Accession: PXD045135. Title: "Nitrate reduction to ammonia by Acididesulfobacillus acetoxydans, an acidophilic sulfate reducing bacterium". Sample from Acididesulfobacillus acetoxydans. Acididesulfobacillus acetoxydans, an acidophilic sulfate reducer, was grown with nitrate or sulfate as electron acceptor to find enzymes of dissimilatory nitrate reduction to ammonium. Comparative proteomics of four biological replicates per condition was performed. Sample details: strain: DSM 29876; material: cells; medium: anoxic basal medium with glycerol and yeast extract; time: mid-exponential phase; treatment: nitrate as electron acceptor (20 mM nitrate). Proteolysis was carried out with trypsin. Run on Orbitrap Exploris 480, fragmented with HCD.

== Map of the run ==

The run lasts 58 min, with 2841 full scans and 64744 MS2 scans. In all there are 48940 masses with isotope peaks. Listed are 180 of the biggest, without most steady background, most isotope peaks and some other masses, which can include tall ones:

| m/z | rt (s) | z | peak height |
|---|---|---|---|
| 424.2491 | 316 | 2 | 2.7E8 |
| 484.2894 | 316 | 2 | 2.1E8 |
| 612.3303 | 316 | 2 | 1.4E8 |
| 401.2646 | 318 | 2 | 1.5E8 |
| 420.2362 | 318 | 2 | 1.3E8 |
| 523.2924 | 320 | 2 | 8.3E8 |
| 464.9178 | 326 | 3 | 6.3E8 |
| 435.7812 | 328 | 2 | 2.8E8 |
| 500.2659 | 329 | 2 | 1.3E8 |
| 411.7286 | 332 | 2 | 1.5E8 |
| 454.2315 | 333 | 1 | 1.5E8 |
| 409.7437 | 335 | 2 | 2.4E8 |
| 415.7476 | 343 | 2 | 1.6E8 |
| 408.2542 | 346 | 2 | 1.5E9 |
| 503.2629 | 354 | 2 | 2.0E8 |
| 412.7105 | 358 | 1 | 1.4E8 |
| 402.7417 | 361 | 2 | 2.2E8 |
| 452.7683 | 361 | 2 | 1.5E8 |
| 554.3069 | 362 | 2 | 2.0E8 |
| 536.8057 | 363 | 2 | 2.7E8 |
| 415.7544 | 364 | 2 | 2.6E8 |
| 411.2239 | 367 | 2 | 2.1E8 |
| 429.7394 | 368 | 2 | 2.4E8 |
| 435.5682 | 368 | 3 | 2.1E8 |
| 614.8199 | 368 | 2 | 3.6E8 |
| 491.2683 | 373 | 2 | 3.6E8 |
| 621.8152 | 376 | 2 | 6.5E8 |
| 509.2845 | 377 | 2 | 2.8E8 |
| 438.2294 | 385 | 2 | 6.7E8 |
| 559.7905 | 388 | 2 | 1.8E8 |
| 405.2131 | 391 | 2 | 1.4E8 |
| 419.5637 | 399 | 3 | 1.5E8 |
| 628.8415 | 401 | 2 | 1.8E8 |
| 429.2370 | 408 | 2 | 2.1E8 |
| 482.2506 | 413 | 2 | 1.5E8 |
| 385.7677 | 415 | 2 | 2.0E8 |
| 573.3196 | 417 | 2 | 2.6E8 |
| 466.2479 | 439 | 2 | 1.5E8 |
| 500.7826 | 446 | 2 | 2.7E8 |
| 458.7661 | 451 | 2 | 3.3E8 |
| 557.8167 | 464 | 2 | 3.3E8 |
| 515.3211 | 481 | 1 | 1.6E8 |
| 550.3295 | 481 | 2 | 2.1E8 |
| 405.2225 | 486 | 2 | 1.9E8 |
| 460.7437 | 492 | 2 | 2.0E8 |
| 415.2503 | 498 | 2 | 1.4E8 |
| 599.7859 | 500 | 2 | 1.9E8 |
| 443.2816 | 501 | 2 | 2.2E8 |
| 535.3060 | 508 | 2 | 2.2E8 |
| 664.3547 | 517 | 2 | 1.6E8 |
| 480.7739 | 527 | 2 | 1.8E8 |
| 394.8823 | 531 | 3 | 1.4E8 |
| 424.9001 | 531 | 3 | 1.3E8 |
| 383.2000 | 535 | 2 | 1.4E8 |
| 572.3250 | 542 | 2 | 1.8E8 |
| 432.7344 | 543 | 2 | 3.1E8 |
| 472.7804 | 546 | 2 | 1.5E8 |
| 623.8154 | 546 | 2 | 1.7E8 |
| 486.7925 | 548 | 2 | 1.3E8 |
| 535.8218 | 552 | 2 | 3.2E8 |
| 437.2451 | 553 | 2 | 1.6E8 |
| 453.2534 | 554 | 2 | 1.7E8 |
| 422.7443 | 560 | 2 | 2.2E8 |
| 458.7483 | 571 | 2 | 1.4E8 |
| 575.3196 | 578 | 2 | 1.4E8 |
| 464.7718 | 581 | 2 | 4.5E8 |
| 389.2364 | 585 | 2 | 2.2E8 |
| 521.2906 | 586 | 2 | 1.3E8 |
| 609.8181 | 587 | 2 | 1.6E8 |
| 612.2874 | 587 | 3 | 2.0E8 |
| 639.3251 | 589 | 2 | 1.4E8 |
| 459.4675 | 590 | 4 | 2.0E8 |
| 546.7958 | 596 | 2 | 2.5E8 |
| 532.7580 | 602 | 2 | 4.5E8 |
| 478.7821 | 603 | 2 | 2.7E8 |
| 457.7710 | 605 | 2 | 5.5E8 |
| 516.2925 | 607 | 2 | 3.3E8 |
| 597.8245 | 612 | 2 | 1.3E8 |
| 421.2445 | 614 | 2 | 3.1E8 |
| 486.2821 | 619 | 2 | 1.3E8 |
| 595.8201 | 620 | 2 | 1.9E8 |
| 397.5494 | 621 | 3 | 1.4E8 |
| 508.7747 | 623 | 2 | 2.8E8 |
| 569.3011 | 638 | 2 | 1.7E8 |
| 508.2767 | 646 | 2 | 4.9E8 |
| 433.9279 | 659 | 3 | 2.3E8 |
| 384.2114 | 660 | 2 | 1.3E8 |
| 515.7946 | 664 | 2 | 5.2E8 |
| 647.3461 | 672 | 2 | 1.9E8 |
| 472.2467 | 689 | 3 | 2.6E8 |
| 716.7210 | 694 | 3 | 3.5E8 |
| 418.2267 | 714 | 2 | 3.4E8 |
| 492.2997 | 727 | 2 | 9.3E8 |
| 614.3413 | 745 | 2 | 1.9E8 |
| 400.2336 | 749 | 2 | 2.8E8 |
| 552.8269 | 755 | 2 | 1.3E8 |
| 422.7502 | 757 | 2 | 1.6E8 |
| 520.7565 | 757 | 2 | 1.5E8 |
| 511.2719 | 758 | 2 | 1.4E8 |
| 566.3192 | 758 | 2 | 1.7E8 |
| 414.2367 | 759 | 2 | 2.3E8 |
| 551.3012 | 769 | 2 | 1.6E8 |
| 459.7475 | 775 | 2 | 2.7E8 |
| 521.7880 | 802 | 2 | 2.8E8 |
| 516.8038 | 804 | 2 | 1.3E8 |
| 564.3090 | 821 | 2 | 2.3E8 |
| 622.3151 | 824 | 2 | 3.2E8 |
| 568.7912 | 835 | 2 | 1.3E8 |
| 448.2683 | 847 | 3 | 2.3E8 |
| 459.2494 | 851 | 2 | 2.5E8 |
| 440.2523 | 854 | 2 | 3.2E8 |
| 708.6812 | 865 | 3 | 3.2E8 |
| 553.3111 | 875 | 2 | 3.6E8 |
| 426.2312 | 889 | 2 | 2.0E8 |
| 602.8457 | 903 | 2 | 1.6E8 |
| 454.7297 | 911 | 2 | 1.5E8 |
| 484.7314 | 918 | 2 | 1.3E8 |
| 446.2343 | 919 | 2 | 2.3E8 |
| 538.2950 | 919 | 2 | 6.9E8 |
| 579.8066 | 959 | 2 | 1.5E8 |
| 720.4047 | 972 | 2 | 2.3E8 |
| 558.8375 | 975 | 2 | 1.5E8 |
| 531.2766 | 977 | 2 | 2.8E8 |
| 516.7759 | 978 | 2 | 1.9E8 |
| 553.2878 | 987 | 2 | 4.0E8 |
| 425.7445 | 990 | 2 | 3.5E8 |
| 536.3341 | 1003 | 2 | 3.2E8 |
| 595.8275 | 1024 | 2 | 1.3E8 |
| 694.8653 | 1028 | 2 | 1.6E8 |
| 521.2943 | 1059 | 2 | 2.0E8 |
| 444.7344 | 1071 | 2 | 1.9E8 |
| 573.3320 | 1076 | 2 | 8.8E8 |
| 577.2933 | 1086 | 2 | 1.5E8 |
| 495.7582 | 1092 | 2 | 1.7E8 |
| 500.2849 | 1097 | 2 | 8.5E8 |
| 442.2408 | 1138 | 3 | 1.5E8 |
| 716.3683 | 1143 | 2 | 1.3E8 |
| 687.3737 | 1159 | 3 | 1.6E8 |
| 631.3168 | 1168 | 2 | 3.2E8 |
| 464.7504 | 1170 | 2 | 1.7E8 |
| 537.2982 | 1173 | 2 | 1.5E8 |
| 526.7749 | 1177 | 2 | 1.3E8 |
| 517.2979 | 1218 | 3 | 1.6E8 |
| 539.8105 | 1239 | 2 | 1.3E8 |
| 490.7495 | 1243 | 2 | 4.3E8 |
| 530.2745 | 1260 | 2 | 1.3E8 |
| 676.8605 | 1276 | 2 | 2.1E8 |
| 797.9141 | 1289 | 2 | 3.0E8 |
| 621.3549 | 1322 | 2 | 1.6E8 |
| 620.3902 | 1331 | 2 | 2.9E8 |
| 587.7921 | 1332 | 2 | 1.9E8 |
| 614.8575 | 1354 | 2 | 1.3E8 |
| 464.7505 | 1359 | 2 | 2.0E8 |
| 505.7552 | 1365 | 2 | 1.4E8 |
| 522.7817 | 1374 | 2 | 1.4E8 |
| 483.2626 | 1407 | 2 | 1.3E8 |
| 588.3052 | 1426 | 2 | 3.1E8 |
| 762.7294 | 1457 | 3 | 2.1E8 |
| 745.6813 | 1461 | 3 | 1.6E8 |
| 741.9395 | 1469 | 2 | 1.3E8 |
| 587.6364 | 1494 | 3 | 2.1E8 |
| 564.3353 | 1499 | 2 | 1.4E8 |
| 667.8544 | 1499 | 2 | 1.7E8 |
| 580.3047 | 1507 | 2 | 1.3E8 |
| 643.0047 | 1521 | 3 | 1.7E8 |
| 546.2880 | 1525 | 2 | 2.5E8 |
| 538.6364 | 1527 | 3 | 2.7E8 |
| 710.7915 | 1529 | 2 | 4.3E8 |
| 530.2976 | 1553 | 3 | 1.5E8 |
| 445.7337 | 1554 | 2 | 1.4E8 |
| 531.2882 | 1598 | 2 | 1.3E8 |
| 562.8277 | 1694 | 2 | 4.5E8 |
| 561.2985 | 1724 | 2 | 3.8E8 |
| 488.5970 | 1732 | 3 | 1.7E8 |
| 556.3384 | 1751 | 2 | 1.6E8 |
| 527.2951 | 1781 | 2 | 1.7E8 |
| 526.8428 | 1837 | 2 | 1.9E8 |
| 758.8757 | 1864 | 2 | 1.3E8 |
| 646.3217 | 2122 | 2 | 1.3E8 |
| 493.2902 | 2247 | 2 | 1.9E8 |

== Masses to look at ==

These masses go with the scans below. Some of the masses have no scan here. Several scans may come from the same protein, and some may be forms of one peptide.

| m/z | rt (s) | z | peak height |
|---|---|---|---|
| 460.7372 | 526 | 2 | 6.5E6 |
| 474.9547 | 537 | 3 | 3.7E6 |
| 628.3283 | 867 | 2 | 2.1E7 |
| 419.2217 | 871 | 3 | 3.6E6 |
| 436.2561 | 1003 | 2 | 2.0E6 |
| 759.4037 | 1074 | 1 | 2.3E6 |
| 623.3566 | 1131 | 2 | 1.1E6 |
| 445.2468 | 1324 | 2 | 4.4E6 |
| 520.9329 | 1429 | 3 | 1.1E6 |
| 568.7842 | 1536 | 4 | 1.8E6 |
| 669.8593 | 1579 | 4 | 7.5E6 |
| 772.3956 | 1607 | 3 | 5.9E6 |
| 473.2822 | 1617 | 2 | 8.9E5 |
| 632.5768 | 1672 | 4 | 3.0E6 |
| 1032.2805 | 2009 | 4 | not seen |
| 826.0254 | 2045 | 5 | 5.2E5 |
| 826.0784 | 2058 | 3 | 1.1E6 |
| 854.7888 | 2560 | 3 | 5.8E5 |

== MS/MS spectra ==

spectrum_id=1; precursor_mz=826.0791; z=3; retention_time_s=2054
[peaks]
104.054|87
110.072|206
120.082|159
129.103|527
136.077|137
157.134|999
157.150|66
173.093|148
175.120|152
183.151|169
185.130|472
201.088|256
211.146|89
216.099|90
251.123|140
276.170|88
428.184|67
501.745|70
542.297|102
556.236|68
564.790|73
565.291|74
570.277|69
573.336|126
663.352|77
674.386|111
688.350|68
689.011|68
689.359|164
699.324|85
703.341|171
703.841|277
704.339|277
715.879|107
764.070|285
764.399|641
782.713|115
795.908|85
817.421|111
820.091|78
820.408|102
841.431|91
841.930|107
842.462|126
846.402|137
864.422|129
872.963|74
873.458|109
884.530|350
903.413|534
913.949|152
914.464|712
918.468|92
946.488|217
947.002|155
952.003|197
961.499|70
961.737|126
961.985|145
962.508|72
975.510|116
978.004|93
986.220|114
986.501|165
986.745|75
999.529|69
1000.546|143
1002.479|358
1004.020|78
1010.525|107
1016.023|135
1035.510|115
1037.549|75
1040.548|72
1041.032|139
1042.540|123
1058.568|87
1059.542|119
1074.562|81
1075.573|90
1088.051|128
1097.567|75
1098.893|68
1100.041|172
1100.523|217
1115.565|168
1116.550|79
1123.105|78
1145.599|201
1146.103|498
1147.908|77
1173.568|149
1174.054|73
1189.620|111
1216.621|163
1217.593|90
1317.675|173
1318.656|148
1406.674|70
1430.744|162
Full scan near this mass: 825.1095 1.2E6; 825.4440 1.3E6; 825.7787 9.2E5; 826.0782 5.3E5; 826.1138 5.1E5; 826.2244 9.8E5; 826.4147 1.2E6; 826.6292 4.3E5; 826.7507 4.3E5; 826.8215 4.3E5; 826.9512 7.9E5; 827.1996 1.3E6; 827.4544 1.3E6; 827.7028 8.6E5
Proposed sequence: AETGSGAASGSGILTTLVGFENHSGR (99%)
Labelled peaks: imm(H) = 110.072 | imm(F) = 120.082 | a(2) = 173.093 | y(1) = 175.120 | b(2) = 201.088 | int(SGA) = 216.099 | b(5)-H2O = 428.184 | y(9)^2 = 501.745 | b(7)-H2O = 556.236 | y(5) = 570.277 | y(6) = 699.324 | y(13)^2 = 715.879 | precursor-NH3^3 = 820.408 | y(7) = 846.402 | y(17)^2 = 872.963 | y(17)^2 M+1 = 873.458 | y(8) = 903.413 | y(19)^2 = 952.003 | y(9) = 1002.479 | y(21)^2 = 1016.023 | y(22)^2 = 1059.542 | y(23)^2 = 1088.051 | y(10)-H2O = 1097.567 | y(10) = 1115.565 | y(11) = 1216.621 | y(12) = 1317.675 | y(13) = 1430.744

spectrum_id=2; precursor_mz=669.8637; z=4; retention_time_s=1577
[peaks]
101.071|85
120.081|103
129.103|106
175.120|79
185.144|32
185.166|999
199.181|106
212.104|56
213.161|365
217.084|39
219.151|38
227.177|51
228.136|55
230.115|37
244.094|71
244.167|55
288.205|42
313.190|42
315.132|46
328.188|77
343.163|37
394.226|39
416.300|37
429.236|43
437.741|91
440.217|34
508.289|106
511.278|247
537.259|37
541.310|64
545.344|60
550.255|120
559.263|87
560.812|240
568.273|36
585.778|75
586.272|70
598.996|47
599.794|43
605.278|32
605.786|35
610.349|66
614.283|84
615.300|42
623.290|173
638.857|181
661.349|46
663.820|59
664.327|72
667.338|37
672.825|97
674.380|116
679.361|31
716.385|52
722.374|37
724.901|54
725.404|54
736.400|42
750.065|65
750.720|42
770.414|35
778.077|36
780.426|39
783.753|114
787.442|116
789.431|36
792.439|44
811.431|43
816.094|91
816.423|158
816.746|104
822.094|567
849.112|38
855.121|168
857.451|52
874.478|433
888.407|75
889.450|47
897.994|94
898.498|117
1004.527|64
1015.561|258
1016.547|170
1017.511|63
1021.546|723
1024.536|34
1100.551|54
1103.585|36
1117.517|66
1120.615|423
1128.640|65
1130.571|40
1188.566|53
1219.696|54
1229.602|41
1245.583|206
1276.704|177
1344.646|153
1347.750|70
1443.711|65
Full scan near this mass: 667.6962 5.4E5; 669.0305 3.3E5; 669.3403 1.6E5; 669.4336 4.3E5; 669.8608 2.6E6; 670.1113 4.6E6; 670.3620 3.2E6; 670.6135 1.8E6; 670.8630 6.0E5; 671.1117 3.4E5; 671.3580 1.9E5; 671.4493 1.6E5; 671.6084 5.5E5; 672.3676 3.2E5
Proposed sequence: IVDTTLRDGEQTAGVVFSNQEKLR (90%)
Labelled peaks: imm(Q) = 101.071 | imm(F) = 120.081 | y(1) = 175.120 | a(2) = 185.166 | int(QT-H2O) = 212.104 | b(2) = 213.161 | int(DT) = 217.084 | int(AGV) = 228.136 | int(QT) = 230.115 | y(2) = 288.205 | int(GEQ) = 315.132 | b(3) = 328.188 | y(6)^2 = 394.226 | y(3) = 416.300 | b(4) = 429.236 | y(7)^2 = 437.741 | y(8)^2 = 511.278 | y(4) = 545.344 | y(9)^2 = 560.812 | y(10)^2 = 610.349 | y(11)^2 = 638.857 | y(12)^2 = 674.380 | y(19)^3 = 716.385 | y(13)^2 = 724.901 | y(13)^2 M+1 = 725.404 | y(20)^3 = 750.065 | y(6)-NH3 = 770.414 | y(14)-NH3^2 = 780.426 | y(21)^3 = 783.753 | y(6) = 787.442 | y(22)^3 = 822.094 | y(23)^3 = 855.121 | y(7)-NH3 = 857.451 | y(7) = 874.478 | y(8)-NH3 = 1004.527 | y(8) = 1021.546 | b(10) = 1100.551 | y(9)-NH3 = 1103.585 | y(9) = 1120.615 | y(10) = 1219.696 | y(11) = 1276.704 | y(12) = 1347.750

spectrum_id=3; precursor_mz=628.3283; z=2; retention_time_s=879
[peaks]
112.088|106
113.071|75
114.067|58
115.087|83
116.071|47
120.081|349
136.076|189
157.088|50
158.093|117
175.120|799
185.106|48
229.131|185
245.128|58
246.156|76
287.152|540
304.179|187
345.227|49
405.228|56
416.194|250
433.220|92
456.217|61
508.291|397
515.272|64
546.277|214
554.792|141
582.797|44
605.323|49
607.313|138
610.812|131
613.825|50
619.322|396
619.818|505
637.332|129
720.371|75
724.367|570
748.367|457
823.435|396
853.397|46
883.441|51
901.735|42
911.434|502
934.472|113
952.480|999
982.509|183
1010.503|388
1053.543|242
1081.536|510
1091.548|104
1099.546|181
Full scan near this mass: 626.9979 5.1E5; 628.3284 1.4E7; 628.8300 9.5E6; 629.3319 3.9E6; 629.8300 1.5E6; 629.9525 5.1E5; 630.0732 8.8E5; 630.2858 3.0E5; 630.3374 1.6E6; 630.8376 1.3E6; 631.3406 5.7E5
Proposed sequence: FREVSEYVAR (99%)
Labelled peaks: imm(R-NH3) = 112.088 | imm(F) = 120.081 | imm(Y) = 136.076 | y(1)-NH3 = 158.093 | y(1) = 175.120 | y(2)-NH3 = 229.131 | y(2) = 246.156 | b(2)-NH3 = 287.152 | b(2) = 304.179 | y(3) = 345.227 | a(3) = 405.228 | b(3)-NH3 = 416.194 | b(3) = 433.220 | b(7)^2 = 456.217 | y(4) = 508.291 | y(9)-NH3^2 = 546.277 | y(9)^2 = 554.792 | b(5) = 619.322 | precursor-NH3^2 = 619.818 | y(5) = 637.332 | a(6) = 720.371 | y(6) = 724.367 | b(6) = 748.367 | y(7) = 823.435 | a(7) = 883.441 | b(7) = 911.434 | y(8)-H2O = 934.472 | y(8) = 952.480 | a(8) = 982.509 | b(8) = 1010.503 | a(9) = 1053.543 | b(9) = 1081.536 | y(9)-NH3 = 1091.548

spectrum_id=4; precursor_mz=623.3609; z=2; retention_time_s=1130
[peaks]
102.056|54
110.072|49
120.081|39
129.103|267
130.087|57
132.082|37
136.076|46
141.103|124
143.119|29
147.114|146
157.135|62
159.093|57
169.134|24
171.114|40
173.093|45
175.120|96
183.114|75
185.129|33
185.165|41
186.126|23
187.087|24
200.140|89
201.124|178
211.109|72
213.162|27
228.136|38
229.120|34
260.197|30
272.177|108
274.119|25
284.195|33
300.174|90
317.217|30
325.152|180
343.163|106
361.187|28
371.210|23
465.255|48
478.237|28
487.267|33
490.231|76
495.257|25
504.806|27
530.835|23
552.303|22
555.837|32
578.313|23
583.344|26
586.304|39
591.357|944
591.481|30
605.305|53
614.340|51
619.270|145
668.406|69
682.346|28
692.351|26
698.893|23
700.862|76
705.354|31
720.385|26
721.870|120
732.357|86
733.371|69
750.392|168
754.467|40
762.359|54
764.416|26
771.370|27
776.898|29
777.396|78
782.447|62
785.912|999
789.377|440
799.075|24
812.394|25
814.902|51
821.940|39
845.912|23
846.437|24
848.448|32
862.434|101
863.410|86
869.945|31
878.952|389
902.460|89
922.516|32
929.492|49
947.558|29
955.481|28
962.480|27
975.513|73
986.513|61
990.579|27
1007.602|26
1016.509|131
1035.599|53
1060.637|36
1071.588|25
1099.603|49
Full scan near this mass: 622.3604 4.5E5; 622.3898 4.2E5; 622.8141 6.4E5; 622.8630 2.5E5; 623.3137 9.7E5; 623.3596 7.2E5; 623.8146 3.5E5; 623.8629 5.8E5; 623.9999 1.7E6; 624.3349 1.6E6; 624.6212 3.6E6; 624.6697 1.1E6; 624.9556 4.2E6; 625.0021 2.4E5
Proposed sequence: AIRDIVNM(+15.99)GLK (90%)
Labelled peaks: y(1)-H2O = 129.103 | y(1)-NH3 = 130.087 | y(1) = 147.114 | a(2) = 157.135 | b(2) = 185.129 | y(2) = 260.197 | y(3) = 317.217 | b(8)^2 = 465.255 | precursor-CH4SO^2 = 591.357 | precursor-H2O^2 = 614.340 | b(6) = 668.406 | b(7) = 782.447 | b(9)-CH4SO = 922.516 | b(8) = 929.492 | b(9) = 986.513 | b(10)-CH4SO = 1035.599 | b(10) = 1099.603
Probable second peptide in the scan: EVNLGLEEREG/2 at m/z 622.81, with b(2) = 229.120 | b(3) = 343.163 | y(3) = 361.187 | y(4) = 490.231 | y(5) = 619.270 | y(6) = 732.357 | y(7) = 789.377 | y(8) = 902.460 | y(9) = 1016.509

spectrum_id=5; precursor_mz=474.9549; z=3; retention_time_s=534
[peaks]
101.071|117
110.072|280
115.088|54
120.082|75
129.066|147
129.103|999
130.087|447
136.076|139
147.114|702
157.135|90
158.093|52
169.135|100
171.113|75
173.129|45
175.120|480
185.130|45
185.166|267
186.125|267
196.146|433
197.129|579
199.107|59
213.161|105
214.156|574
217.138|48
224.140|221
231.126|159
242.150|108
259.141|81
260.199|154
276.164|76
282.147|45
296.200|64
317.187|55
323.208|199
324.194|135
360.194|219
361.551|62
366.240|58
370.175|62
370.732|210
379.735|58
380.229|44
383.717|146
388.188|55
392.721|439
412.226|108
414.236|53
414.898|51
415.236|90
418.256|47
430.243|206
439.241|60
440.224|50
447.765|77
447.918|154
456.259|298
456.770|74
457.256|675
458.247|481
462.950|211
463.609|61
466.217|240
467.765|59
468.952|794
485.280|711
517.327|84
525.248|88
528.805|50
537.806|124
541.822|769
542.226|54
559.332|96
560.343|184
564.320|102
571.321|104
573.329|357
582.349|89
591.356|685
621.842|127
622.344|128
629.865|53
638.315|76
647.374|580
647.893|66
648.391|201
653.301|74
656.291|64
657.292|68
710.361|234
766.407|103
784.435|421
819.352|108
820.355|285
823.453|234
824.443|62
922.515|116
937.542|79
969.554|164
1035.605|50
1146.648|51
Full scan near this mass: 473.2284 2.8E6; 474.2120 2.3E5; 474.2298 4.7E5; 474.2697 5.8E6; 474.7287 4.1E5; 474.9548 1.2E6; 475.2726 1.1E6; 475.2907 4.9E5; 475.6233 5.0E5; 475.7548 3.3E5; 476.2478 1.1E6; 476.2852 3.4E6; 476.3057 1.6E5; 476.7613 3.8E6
Proposed sequence: QIVIGKHSGTAAIK (99%)
Labelled peaks: a(1) = 101.071 | imm(H) = 110.072 | y(1)-H2O = 129.103 | y(1)-NH3 = 130.087 | y(1) = 147.114 | int(AI-CO) = 157.135 | int(IG) = 171.113 | int(AI) = 185.130 | int(IV-CO) = 185.166 | int(GK) = 186.125 | int(IV) = 213.161 | a(2) = 214.156 | b(2)-H2O = 224.140 | b(2) = 242.150 | y(2) = 260.199 | b(3)-H2O = 323.208 | y(7)^2 = 324.194 | y(11)^3 = 361.551 | b(7)-NH3^2 = 380.229 | y(8)-H2O^2 = 383.717 | y(8)^2 = 392.721 | y(9)-H2O^2 = 447.765 | y(9)^2 = 456.770 | precursor-H2O^3 = 468.952 | y(10)^2 = 485.280 | b(11)-H2O^2 = 537.806 | y(11)^2 = 541.822 | y(6) = 560.343 | b(12)-H2O^2 = 573.329 | y(12)-H2O^2 = 582.349 | y(12)^2 = 591.356 | b(13)-H2O^2 = 629.865 | y(7) = 647.374 | y(13)^2 = 647.893 | y(8) = 784.435 | y(10) = 969.554

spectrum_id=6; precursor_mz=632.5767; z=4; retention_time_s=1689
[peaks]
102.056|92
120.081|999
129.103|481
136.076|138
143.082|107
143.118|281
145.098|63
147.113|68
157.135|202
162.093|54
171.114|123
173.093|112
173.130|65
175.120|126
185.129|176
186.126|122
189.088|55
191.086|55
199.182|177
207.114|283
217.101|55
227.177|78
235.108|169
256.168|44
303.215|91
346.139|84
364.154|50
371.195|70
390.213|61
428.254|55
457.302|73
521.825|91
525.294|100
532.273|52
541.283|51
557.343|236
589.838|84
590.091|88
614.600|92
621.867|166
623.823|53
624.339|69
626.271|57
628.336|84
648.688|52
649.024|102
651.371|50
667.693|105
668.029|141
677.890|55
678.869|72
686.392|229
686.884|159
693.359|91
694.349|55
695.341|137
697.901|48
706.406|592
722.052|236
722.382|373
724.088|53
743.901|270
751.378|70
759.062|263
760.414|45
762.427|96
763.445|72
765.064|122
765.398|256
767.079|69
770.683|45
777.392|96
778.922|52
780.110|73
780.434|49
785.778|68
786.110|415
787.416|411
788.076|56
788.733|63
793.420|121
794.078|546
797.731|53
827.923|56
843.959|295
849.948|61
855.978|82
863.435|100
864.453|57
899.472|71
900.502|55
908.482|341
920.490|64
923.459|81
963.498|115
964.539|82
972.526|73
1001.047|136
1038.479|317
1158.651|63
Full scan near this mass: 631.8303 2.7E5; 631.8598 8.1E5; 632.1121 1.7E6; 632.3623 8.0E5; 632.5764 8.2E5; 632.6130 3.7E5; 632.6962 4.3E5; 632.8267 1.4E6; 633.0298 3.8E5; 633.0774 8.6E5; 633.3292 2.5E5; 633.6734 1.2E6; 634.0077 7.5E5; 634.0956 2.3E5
Proposed sequence: FSEYGKEISDEEAEELLKRVR (99%)
Labelled peaks: imm(E) = 102.056 | imm(F) = 120.081 | imm(Y) = 136.076 | y(1) = 175.120 | a(2) = 207.114 | b(2)-H2O = 217.101 | b(2) = 235.108 | b(3)-H2O = 346.139 | b(3) = 364.154 | int(GKEI) = 428.254 | y(7)^2 = 457.302 | y(8)^2 = 521.825 | y(9)^2 = 557.343 | y(10)^2 = 621.867 | y(16)^3 = 648.688 | y(16)^3 M+1 = 649.024 | y(17)^3 = 667.693 | y(17)^3 M+1 = 668.029 | y(11)^2 = 686.392 | y(18)^3 = 722.052 | y(18)^3 M+1 = 722.382 | y(12)^2 = 743.901 | y(19)^3 = 765.064 | y(19)^3 M+1 = 765.398 | y(13)^2 = 787.416 | y(20)^3 = 794.078 | y(14)^2 = 843.959 | y(15)-H2O^2 = 899.472 | y(15)^2 = 908.482 | y(16)^2 = 972.526 | y(17)^2 = 1001.047

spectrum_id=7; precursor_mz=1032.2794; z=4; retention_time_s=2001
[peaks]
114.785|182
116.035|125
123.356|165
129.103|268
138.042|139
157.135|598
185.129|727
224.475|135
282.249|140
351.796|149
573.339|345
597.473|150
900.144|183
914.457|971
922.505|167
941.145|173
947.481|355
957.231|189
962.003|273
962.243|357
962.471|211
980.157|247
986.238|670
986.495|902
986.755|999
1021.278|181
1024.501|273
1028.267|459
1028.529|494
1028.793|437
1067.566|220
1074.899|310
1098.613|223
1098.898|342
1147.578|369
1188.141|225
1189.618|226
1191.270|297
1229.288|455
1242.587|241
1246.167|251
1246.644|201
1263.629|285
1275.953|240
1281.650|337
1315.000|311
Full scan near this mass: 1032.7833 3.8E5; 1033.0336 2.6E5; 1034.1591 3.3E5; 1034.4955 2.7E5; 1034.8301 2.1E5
Proposed sequence: AIVGTNMFAHESGIHADGALKNPLTYEVFKPEDVGLER (60%)
Labelled peaks: a(2) = 157.135 | b(2) = 185.129 | y(5) = 573.339 | y(24)^3 = 900.144 | y(8) = 914.457 | b(10)-H2O = 1024.501 | y(18)^2 = 1067.566 | y(21)^2 = 1188.141 | y(10) = 1189.618 | y(35)^3 = 1281.650

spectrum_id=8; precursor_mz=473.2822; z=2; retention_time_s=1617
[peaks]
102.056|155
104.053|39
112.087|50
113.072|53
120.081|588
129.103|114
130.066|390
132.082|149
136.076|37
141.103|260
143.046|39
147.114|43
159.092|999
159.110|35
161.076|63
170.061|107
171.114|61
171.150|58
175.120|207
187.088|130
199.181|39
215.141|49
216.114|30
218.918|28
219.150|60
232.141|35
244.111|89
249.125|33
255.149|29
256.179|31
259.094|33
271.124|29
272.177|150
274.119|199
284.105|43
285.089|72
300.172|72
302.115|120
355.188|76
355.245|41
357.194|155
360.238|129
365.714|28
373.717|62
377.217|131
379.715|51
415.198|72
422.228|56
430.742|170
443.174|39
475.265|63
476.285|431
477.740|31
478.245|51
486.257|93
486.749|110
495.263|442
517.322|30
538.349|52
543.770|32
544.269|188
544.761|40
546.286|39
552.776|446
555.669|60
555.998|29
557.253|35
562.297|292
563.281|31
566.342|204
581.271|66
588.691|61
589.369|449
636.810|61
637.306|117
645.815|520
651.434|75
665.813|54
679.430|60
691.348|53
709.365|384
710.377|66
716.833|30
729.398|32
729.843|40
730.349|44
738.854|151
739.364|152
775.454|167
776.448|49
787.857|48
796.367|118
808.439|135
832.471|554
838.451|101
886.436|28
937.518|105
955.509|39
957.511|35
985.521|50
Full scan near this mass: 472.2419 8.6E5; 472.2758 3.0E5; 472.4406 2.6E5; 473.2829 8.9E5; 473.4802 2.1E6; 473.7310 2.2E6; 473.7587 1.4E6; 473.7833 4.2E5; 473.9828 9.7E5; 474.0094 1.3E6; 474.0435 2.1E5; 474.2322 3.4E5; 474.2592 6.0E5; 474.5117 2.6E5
Proposed sequence: IGWLVTTR (99%)
Labelled peaks: imm(R-NH3) = 112.087 | imm(W) = 159.092 | b(2) = 171.114 | y(1) = 175.120 | b(3) = 357.194 | y(3) = 377.217 | y(6)-NH3^2 = 379.715 | y(4) = 476.285 | y(5) = 589.369 | y(6) = 775.454 | y(7) = 832.471
Probable second peptide in the scan: VVRPNIEEFVFSDGRK/4 at m/z 473.76, with y(1) = 147.114 | b(3) = 355.245 | y(3) = 360.238 | y(4) = 475.265 | y(5) = 562.297 | b(5) = 566.342 | b(6) = 679.430 | y(6) = 709.365 | y(7) = 808.439 | b(8) = 937.518 | y(8) = 955.509

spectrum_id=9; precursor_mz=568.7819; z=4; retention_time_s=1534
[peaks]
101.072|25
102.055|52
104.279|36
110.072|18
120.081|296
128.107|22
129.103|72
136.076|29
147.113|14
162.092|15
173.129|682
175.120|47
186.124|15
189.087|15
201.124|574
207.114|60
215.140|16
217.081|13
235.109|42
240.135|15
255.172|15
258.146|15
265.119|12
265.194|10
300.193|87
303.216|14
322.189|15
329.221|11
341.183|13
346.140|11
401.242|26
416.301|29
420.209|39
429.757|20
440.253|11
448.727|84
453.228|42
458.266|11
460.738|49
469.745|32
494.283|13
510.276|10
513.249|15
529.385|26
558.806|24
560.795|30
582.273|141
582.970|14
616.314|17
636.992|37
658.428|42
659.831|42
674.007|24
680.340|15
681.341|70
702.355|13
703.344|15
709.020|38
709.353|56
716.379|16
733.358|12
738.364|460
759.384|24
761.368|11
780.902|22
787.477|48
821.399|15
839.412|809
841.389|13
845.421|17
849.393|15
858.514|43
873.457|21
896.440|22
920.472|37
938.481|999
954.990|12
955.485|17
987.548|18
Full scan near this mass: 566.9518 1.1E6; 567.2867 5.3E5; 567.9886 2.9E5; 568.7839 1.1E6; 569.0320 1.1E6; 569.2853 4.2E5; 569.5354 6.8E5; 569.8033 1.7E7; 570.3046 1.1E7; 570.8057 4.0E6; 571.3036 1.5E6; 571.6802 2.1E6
Against scan 6, this peptide measures about 255.18 Da lighter. Shared peaks include scan 6's b(2) and y(1). Shifted by that mass, divided by the ion's charge: scan 6's y(9)^2 to 429.757 (y(7)^2 here), y(10)^2 to 494.283 (y(8)^2 here), y(11)^2 to 558.806 (y(9)^2 here), y(12)^2 to 616.314 (y(10)^2 here), y(13)^2 to 659.831 (y(11)^2 here).
Proposed sequence: FSEYGKEISDEEAEELLKR (99%)
Labelled peaks: imm(E) = 102.055 | imm(F) = 120.081 | imm(Y) = 136.076 | y(1) = 175.120 | a(2) = 207.114 | b(2) = 235.109 | y(4)^2 = 265.194 | y(2) = 303.216 | b(3)-H2O = 346.140 | y(3) = 416.301 | y(7)^2 = 429.757 | y(8)^2 = 494.283 | y(4) = 529.385 | y(9)^2 = 558.806 | y(10)^2 = 616.314 | y(16)^3 = 636.992 | y(5) = 658.428 | y(11)^2 = 659.831 | y(18)^3 = 709.020 | y(18)^3 M+1 = 709.353 | y(12)^2 = 716.379 | y(13)^2 = 780.902 | y(6) = 787.477 | b(7) = 841.389 | y(7) = 858.514 | y(15)^2 = 873.457 | y(16)^2 = 954.990 | y(16)^2 M+1 = 955.485 | y(8) = 987.548

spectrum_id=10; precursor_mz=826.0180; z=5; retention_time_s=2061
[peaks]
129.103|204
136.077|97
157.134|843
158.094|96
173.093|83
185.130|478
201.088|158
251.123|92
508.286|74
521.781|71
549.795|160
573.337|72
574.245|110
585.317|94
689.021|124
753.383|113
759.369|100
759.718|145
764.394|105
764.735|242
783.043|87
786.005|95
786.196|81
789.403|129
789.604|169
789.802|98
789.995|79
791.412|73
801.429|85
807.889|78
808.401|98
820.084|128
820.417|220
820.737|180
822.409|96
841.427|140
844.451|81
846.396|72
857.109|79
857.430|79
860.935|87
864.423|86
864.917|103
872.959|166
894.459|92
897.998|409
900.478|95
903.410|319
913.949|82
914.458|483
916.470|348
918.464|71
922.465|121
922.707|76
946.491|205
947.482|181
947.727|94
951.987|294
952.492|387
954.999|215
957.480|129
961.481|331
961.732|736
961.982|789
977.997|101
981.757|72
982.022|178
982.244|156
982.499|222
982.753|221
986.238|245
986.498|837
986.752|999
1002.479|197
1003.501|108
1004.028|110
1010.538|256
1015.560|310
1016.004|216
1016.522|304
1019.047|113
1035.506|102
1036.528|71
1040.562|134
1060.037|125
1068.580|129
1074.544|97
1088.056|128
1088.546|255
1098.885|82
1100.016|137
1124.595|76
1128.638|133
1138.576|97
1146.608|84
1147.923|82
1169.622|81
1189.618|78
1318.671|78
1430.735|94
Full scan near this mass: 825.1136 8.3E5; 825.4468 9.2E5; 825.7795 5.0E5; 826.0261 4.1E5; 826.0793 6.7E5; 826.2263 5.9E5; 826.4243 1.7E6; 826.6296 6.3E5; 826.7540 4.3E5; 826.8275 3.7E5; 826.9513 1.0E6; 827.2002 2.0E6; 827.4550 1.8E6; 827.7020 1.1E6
Proposed sequence: AIVGTNMFAHESGIHADGALKNPLTYEVFKPEDVGLER (60%)
Labelled peaks: imm(Y) = 136.077 | a(2) = 157.134 | y(1)-NH3 = 158.094 | b(2) = 185.130 | y(9)^2 = 521.781 | y(5) = 573.337 | precursor-H2O^5 = 822.409 | y(14)^2 = 841.427 | y(8) = 914.458 | y(16)^2 = 946.491 | y(29)^3 = 1074.544 | y(10) = 1189.618
Probable second peptide in the scan: AETGSGAASGSGILTTLVGFENHSGR/3 at m/z 826.08, with b(2) = 201.088 | b(7) = 574.245 | y(8) = 903.410 | y(9) = 1002.479 | y(13) = 1430.735

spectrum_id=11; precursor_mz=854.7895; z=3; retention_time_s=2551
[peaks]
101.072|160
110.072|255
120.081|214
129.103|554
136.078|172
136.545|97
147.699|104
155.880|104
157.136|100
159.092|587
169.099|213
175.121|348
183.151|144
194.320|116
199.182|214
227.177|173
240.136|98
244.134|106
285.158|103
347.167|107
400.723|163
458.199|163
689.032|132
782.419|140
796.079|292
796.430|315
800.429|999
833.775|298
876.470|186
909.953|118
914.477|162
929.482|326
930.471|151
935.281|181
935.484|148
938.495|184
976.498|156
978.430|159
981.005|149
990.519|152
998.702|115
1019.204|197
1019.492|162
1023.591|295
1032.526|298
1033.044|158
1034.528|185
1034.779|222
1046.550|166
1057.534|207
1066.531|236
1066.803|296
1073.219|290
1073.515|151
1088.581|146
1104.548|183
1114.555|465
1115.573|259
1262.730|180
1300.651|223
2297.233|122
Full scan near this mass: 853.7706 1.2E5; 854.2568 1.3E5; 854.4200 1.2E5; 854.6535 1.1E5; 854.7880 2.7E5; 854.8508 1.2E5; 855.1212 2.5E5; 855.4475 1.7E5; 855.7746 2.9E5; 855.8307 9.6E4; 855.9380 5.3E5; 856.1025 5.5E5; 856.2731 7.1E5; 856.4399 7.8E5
Proposed sequence: LIGNVIADLNPAAWGQEPTGEAAVR (90%)
Labelled peaks: imm(Q) = 101.072 | imm(W) = 159.092 | y(1) = 175.121 | a(2) = 199.182 | b(2) = 227.177 | int(PAA) = 240.136 | int(IGN) = 285.158 | y(8)^2 = 400.723 | y(8)-H2O = 782.419 | y(8) = 800.429 | y(9) = 929.482 | b(10) = 1023.591 | y(10) = 1057.534 | y(11) = 1114.555 | b(13) = 1262.730 | y(12) = 1300.651

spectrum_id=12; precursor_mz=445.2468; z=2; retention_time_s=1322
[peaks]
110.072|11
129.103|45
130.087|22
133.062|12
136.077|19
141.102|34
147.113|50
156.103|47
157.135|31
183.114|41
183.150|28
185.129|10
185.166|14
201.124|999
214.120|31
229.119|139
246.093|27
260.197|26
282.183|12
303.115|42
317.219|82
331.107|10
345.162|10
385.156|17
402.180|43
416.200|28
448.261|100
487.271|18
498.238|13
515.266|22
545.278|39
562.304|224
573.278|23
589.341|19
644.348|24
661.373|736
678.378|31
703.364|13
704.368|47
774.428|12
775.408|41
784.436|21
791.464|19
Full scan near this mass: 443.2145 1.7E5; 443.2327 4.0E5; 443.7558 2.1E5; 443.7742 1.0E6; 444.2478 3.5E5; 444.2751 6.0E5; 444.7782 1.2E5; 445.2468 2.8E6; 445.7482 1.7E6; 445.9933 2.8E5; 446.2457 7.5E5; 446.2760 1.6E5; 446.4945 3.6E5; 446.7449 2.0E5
Against scan 4, the neutral mass is about 356.23 Da lighter. The peaks in common include scan 4's y(1), y(2) and y(3). Moved by the same mass: that scan's b(8) to 573.278 (b(5) here).
Proposed sequence: DIVNMGLK (99%)
Labelled peaks: y(1)-H2O = 129.103 | y(1)-NH3 = 130.087 | y(1) = 147.113 | a(2) = 201.124 | int(VN) = 214.120 | b(2) = 229.119 | int(NM) = 246.093 | y(2) = 260.197 | int(NMG) = 303.115 | y(3) = 317.219 | int(VNM) = 345.162 | int(VNMG) = 402.180 | int(NMGL) = 416.200 | y(4) = 448.261 | y(5)-NH3 = 545.278 | y(5) = 562.304 | b(5) = 573.278 | y(6)-NH3 = 644.348 | y(6) = 661.373

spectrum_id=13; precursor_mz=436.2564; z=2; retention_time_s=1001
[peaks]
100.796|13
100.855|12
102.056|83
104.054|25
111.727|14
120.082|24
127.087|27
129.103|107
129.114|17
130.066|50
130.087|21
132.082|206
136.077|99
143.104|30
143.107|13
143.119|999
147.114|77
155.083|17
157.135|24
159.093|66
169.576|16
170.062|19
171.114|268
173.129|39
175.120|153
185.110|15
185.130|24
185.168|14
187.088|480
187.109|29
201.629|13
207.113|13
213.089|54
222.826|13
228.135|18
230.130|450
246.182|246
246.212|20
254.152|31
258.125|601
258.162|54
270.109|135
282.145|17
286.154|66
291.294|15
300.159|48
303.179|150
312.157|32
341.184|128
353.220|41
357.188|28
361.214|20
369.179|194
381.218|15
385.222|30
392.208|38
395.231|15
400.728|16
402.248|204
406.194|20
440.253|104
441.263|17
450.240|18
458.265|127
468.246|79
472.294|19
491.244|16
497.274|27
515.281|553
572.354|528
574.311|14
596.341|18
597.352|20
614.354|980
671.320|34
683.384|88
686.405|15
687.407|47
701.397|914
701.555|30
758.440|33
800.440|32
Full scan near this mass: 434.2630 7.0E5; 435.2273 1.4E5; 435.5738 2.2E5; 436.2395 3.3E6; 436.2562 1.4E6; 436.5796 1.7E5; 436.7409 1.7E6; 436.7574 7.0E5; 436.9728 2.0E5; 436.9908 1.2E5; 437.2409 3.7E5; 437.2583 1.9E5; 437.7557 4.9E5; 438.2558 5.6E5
Proposed sequence: GIEGLVQR (60%)
Labelled peaks: imm(E) = 102.056 | imm(R) = 129.114 | a(2) = 143.119 | b(2) = 171.114 | y(1) = 175.120 | b(3)-H2O = 282.145 | y(2)-NH3 = 286.154 | b(3) = 300.159 | y(2) = 303.179 | y(3)-NH3 = 385.222 | y(3) = 402.248 | y(5) = 572.354 | y(6)-H2O = 683.384 | y(6) = 701.397

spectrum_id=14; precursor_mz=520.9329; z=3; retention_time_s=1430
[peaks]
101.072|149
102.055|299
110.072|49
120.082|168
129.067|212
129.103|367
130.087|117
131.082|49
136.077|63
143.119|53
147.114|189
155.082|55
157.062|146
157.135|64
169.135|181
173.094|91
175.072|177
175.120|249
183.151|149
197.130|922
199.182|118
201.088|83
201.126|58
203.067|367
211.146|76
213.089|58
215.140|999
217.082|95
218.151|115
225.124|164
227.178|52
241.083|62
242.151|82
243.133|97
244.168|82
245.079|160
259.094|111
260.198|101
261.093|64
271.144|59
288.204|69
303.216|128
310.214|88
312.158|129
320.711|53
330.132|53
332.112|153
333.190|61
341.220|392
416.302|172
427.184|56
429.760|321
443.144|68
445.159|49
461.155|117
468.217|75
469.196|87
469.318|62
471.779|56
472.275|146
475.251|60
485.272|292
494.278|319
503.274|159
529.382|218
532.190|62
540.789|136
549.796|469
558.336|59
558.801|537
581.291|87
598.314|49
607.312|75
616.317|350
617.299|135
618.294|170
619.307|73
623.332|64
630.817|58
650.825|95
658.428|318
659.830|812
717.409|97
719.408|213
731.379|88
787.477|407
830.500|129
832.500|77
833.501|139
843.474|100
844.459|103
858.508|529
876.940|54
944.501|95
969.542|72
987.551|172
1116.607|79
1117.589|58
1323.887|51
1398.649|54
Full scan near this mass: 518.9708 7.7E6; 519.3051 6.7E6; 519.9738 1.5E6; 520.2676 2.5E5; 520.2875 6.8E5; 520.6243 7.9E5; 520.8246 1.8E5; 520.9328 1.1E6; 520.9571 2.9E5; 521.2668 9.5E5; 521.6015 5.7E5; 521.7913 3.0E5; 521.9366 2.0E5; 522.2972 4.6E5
Compared with scan 9, the neutral mass is about 711.32 Da lighter. Shared peaks include that scan's y(6), y(7), y(7)^2, y(8), y(8)^2, y(9)^2, y(10)^2 and y(11)^2.
Proposed sequence: EISDEEAEELLKR (99%)
Labelled peaks: a(1) = 102.055 | int(EA-CO) = 173.094 | int(SD-CO) = 175.072 | y(1) = 175.120 | int(LL-CO) = 199.182 | int(EA) = 201.088 | int(IS) = 201.126 | int(SD) = 203.067 | a(2) = 215.140 | int(DE-CO) = 217.082 | b(2)-H2O = 225.124 | int(LL) = 227.178 | int(EE-H2O) = 241.083 | b(2) = 243.133 | int(DE) = 245.079 | int(EE) = 259.094 | y(2) = 303.216 | b(3)-H2O = 312.158 | y(5)-H2O^2 = 320.711 | int(EEA) = 330.132 | int(SDE) = 332.112 | y(3) = 416.302 | b(4)-H2O = 427.184 | y(7)^2 = 429.760 | int(DEEA) = 445.159 | int(SDEE) = 461.155 | y(8)-H2O^2 = 485.272 | y(8)^2 = 494.278 | y(4) = 529.382 | y(9)-H2O^2 = 549.796 | y(9)^2 = 558.801 | y(10)-H2O^2 = 607.312 | y(10)^2 = 616.317 | y(11)-H2O^2 = 650.825 | y(5) = 658.428 | y(11)^2 = 659.830 | y(6) = 787.477 | y(7) = 858.508 | y(8)-H2O = 969.542 | y(8) = 987.551 | y(9) = 1116.607
Probable second peptide in the scan: QDELLQISYKPPK/3 at m/z 520.29, with y(1) = 147.114 | y(2) = 244.168 | y(3) = 341.220 | y(4) = 469.318 | y(6) = 719.408 | y(7) = 832.500

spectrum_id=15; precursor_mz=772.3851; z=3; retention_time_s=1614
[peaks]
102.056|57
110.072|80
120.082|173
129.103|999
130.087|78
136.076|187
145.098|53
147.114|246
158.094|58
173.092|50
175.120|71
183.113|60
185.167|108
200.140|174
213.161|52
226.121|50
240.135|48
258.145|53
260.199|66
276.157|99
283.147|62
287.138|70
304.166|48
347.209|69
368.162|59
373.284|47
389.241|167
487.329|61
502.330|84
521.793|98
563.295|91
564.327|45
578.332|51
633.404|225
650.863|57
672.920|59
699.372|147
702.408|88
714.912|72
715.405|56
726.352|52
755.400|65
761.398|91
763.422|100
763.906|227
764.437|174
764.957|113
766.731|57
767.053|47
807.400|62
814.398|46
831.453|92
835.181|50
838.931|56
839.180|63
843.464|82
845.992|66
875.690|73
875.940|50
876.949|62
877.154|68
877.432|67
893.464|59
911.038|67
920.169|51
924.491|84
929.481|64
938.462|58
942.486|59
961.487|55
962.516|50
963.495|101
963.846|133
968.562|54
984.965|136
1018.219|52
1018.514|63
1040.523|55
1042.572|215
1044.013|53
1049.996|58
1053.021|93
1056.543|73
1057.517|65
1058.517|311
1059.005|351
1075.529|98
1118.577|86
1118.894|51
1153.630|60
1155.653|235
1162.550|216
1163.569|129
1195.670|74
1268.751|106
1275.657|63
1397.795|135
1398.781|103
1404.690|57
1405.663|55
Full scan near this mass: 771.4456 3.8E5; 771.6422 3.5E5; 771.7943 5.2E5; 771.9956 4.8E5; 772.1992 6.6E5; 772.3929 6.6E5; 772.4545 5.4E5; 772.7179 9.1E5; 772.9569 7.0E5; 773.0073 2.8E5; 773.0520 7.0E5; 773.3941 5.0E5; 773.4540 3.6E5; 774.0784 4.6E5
Proposed sequence: AKFSEYGKEISDEEAEELLK (99%)
Labelled peaks: imm(E) = 102.056 | imm(F) = 120.082 | y(1)-H2O = 129.103 | y(1)-NH3 = 130.087 | imm(Y) = 136.076 | y(1) = 147.114 | b(2)-NH3 = 183.113 | b(2) = 200.140 | y(2) = 260.199 | b(3) = 347.209 | y(3) = 373.284 | y(4) = 502.330 | b(5) = 563.295 | y(6) = 702.408 | b(6) = 726.352 | y(7) = 831.453 | y(15)^2 = 876.949 | b(8)-H2O = 893.464 | y(8)-H2O = 942.486 | y(17)^2 = 984.965 | b(9) = 1040.523 | y(18)-NH3^2 = 1049.996 | y(9)-H2O = 1057.517 | y(18)^2 = 1058.517 | y(9) = 1075.529 | y(10) = 1162.550 | y(11) = 1275.657 | y(12) = 1404.690
Probable second peptide in the scan: YDVQRVPALILEK/2 at m/z 772.45, with y(2) = 276.157 | y(3) = 389.241 | b(6) = 761.398 | b(9) = 1042.572 | b(10) = 1155.653 | b(11) = 1268.751 | b(12) = 1397.795

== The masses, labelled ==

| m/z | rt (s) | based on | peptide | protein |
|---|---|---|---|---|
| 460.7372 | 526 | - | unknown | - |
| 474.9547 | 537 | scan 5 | QIVIGKHSGTAAIK | 2-isopropylmalate synthase 2 (A0A8S0VXX2) |
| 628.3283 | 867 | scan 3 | FREVSEYVAR | 2-isopropylmalate synthase 2 (A0A8S0VXX2) |
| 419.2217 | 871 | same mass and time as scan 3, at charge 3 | FREVSEYVAR | 2-isopropylmalate synthase 2 (A0A8S0VXX2) |
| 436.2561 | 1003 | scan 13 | GIEGLVQR (uncertain) | gatD, if the peptide is right |
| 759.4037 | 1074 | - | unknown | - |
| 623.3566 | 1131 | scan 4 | AIRDIVNM(+15.99)GLK | 2-isopropylmalate synthase 2 (A0A8S0VXX2) |
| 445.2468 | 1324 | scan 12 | DIVNMGLK | 2-isopropylmalate synthase 2 (A0A8S0VXX2) |
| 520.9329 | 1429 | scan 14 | EISDEEAEELLKR | 2-isopropylmalate synthase 2 (A0A8S0VXX2) |
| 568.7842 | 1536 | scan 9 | FSEYGKEISDEEAEELLKR | 2-isopropylmalate synthase 2 (A0A8S0VXX2) |
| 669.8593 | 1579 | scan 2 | IVDTTLRDGEQTAGVVFSNQEKLR | 2-isopropylmalate synthase 2 (A0A8S0VXX2) |
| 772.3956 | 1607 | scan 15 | AKFSEYGKEISDEEAEELLK | 2-isopropylmalate synthase 2 (A0A8S0VXX2) |
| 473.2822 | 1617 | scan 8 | IGWLVTTR | Binding-protein-dependent transport system inner membrane component (A0A8S0Y2D3) |
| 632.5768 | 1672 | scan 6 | FSEYGKEISDEEAEELLKRVR | 2-isopropylmalate synthase 2 (A0A8S0VXX2) |
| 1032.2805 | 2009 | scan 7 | AIVGTNMFAHESGIHADGALKNPLTYEVFKPEDVGLER (uncertain) | 2-isopropylmalate synthase 2 (A0A8S0VXX2), if the peptide is right |
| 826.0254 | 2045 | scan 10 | AIVGTNMFAHESGIHADGALKNPLTYEVFKPEDVGLER (uncertain) | 2-isopropylmalate synthase 2 (A0A8S0VXX2), if the peptide is right |
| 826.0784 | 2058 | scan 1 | AETGSGAASGSGILTTLVGFENHSGR | gatD |
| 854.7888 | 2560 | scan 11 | LIGNVIADLNPAAWGQEPTGEAAVR | gatD |

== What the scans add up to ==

- Scans 1 and 11: 2 peptides of Lipid II isoglutaminyl synthase (glutamine-hydrolyzing) subunit GatD (gatD, A0A8S0WMP7). These scans cover residues 128-152 and 188-213 of its 301 residues. Scan 13 may belong here too.
- Scans 2, 3, 4, 5, 6, 9, 12, 14 and 15: 9 peptides of 2-isopropylmalate synthase 2 (DEACI_2848, A0A8S0VXX2). These scans cover residues 41-64, 91-101, 289-298 and 347-383 of its 409 residues. Scans 7 and 10 may belong here too.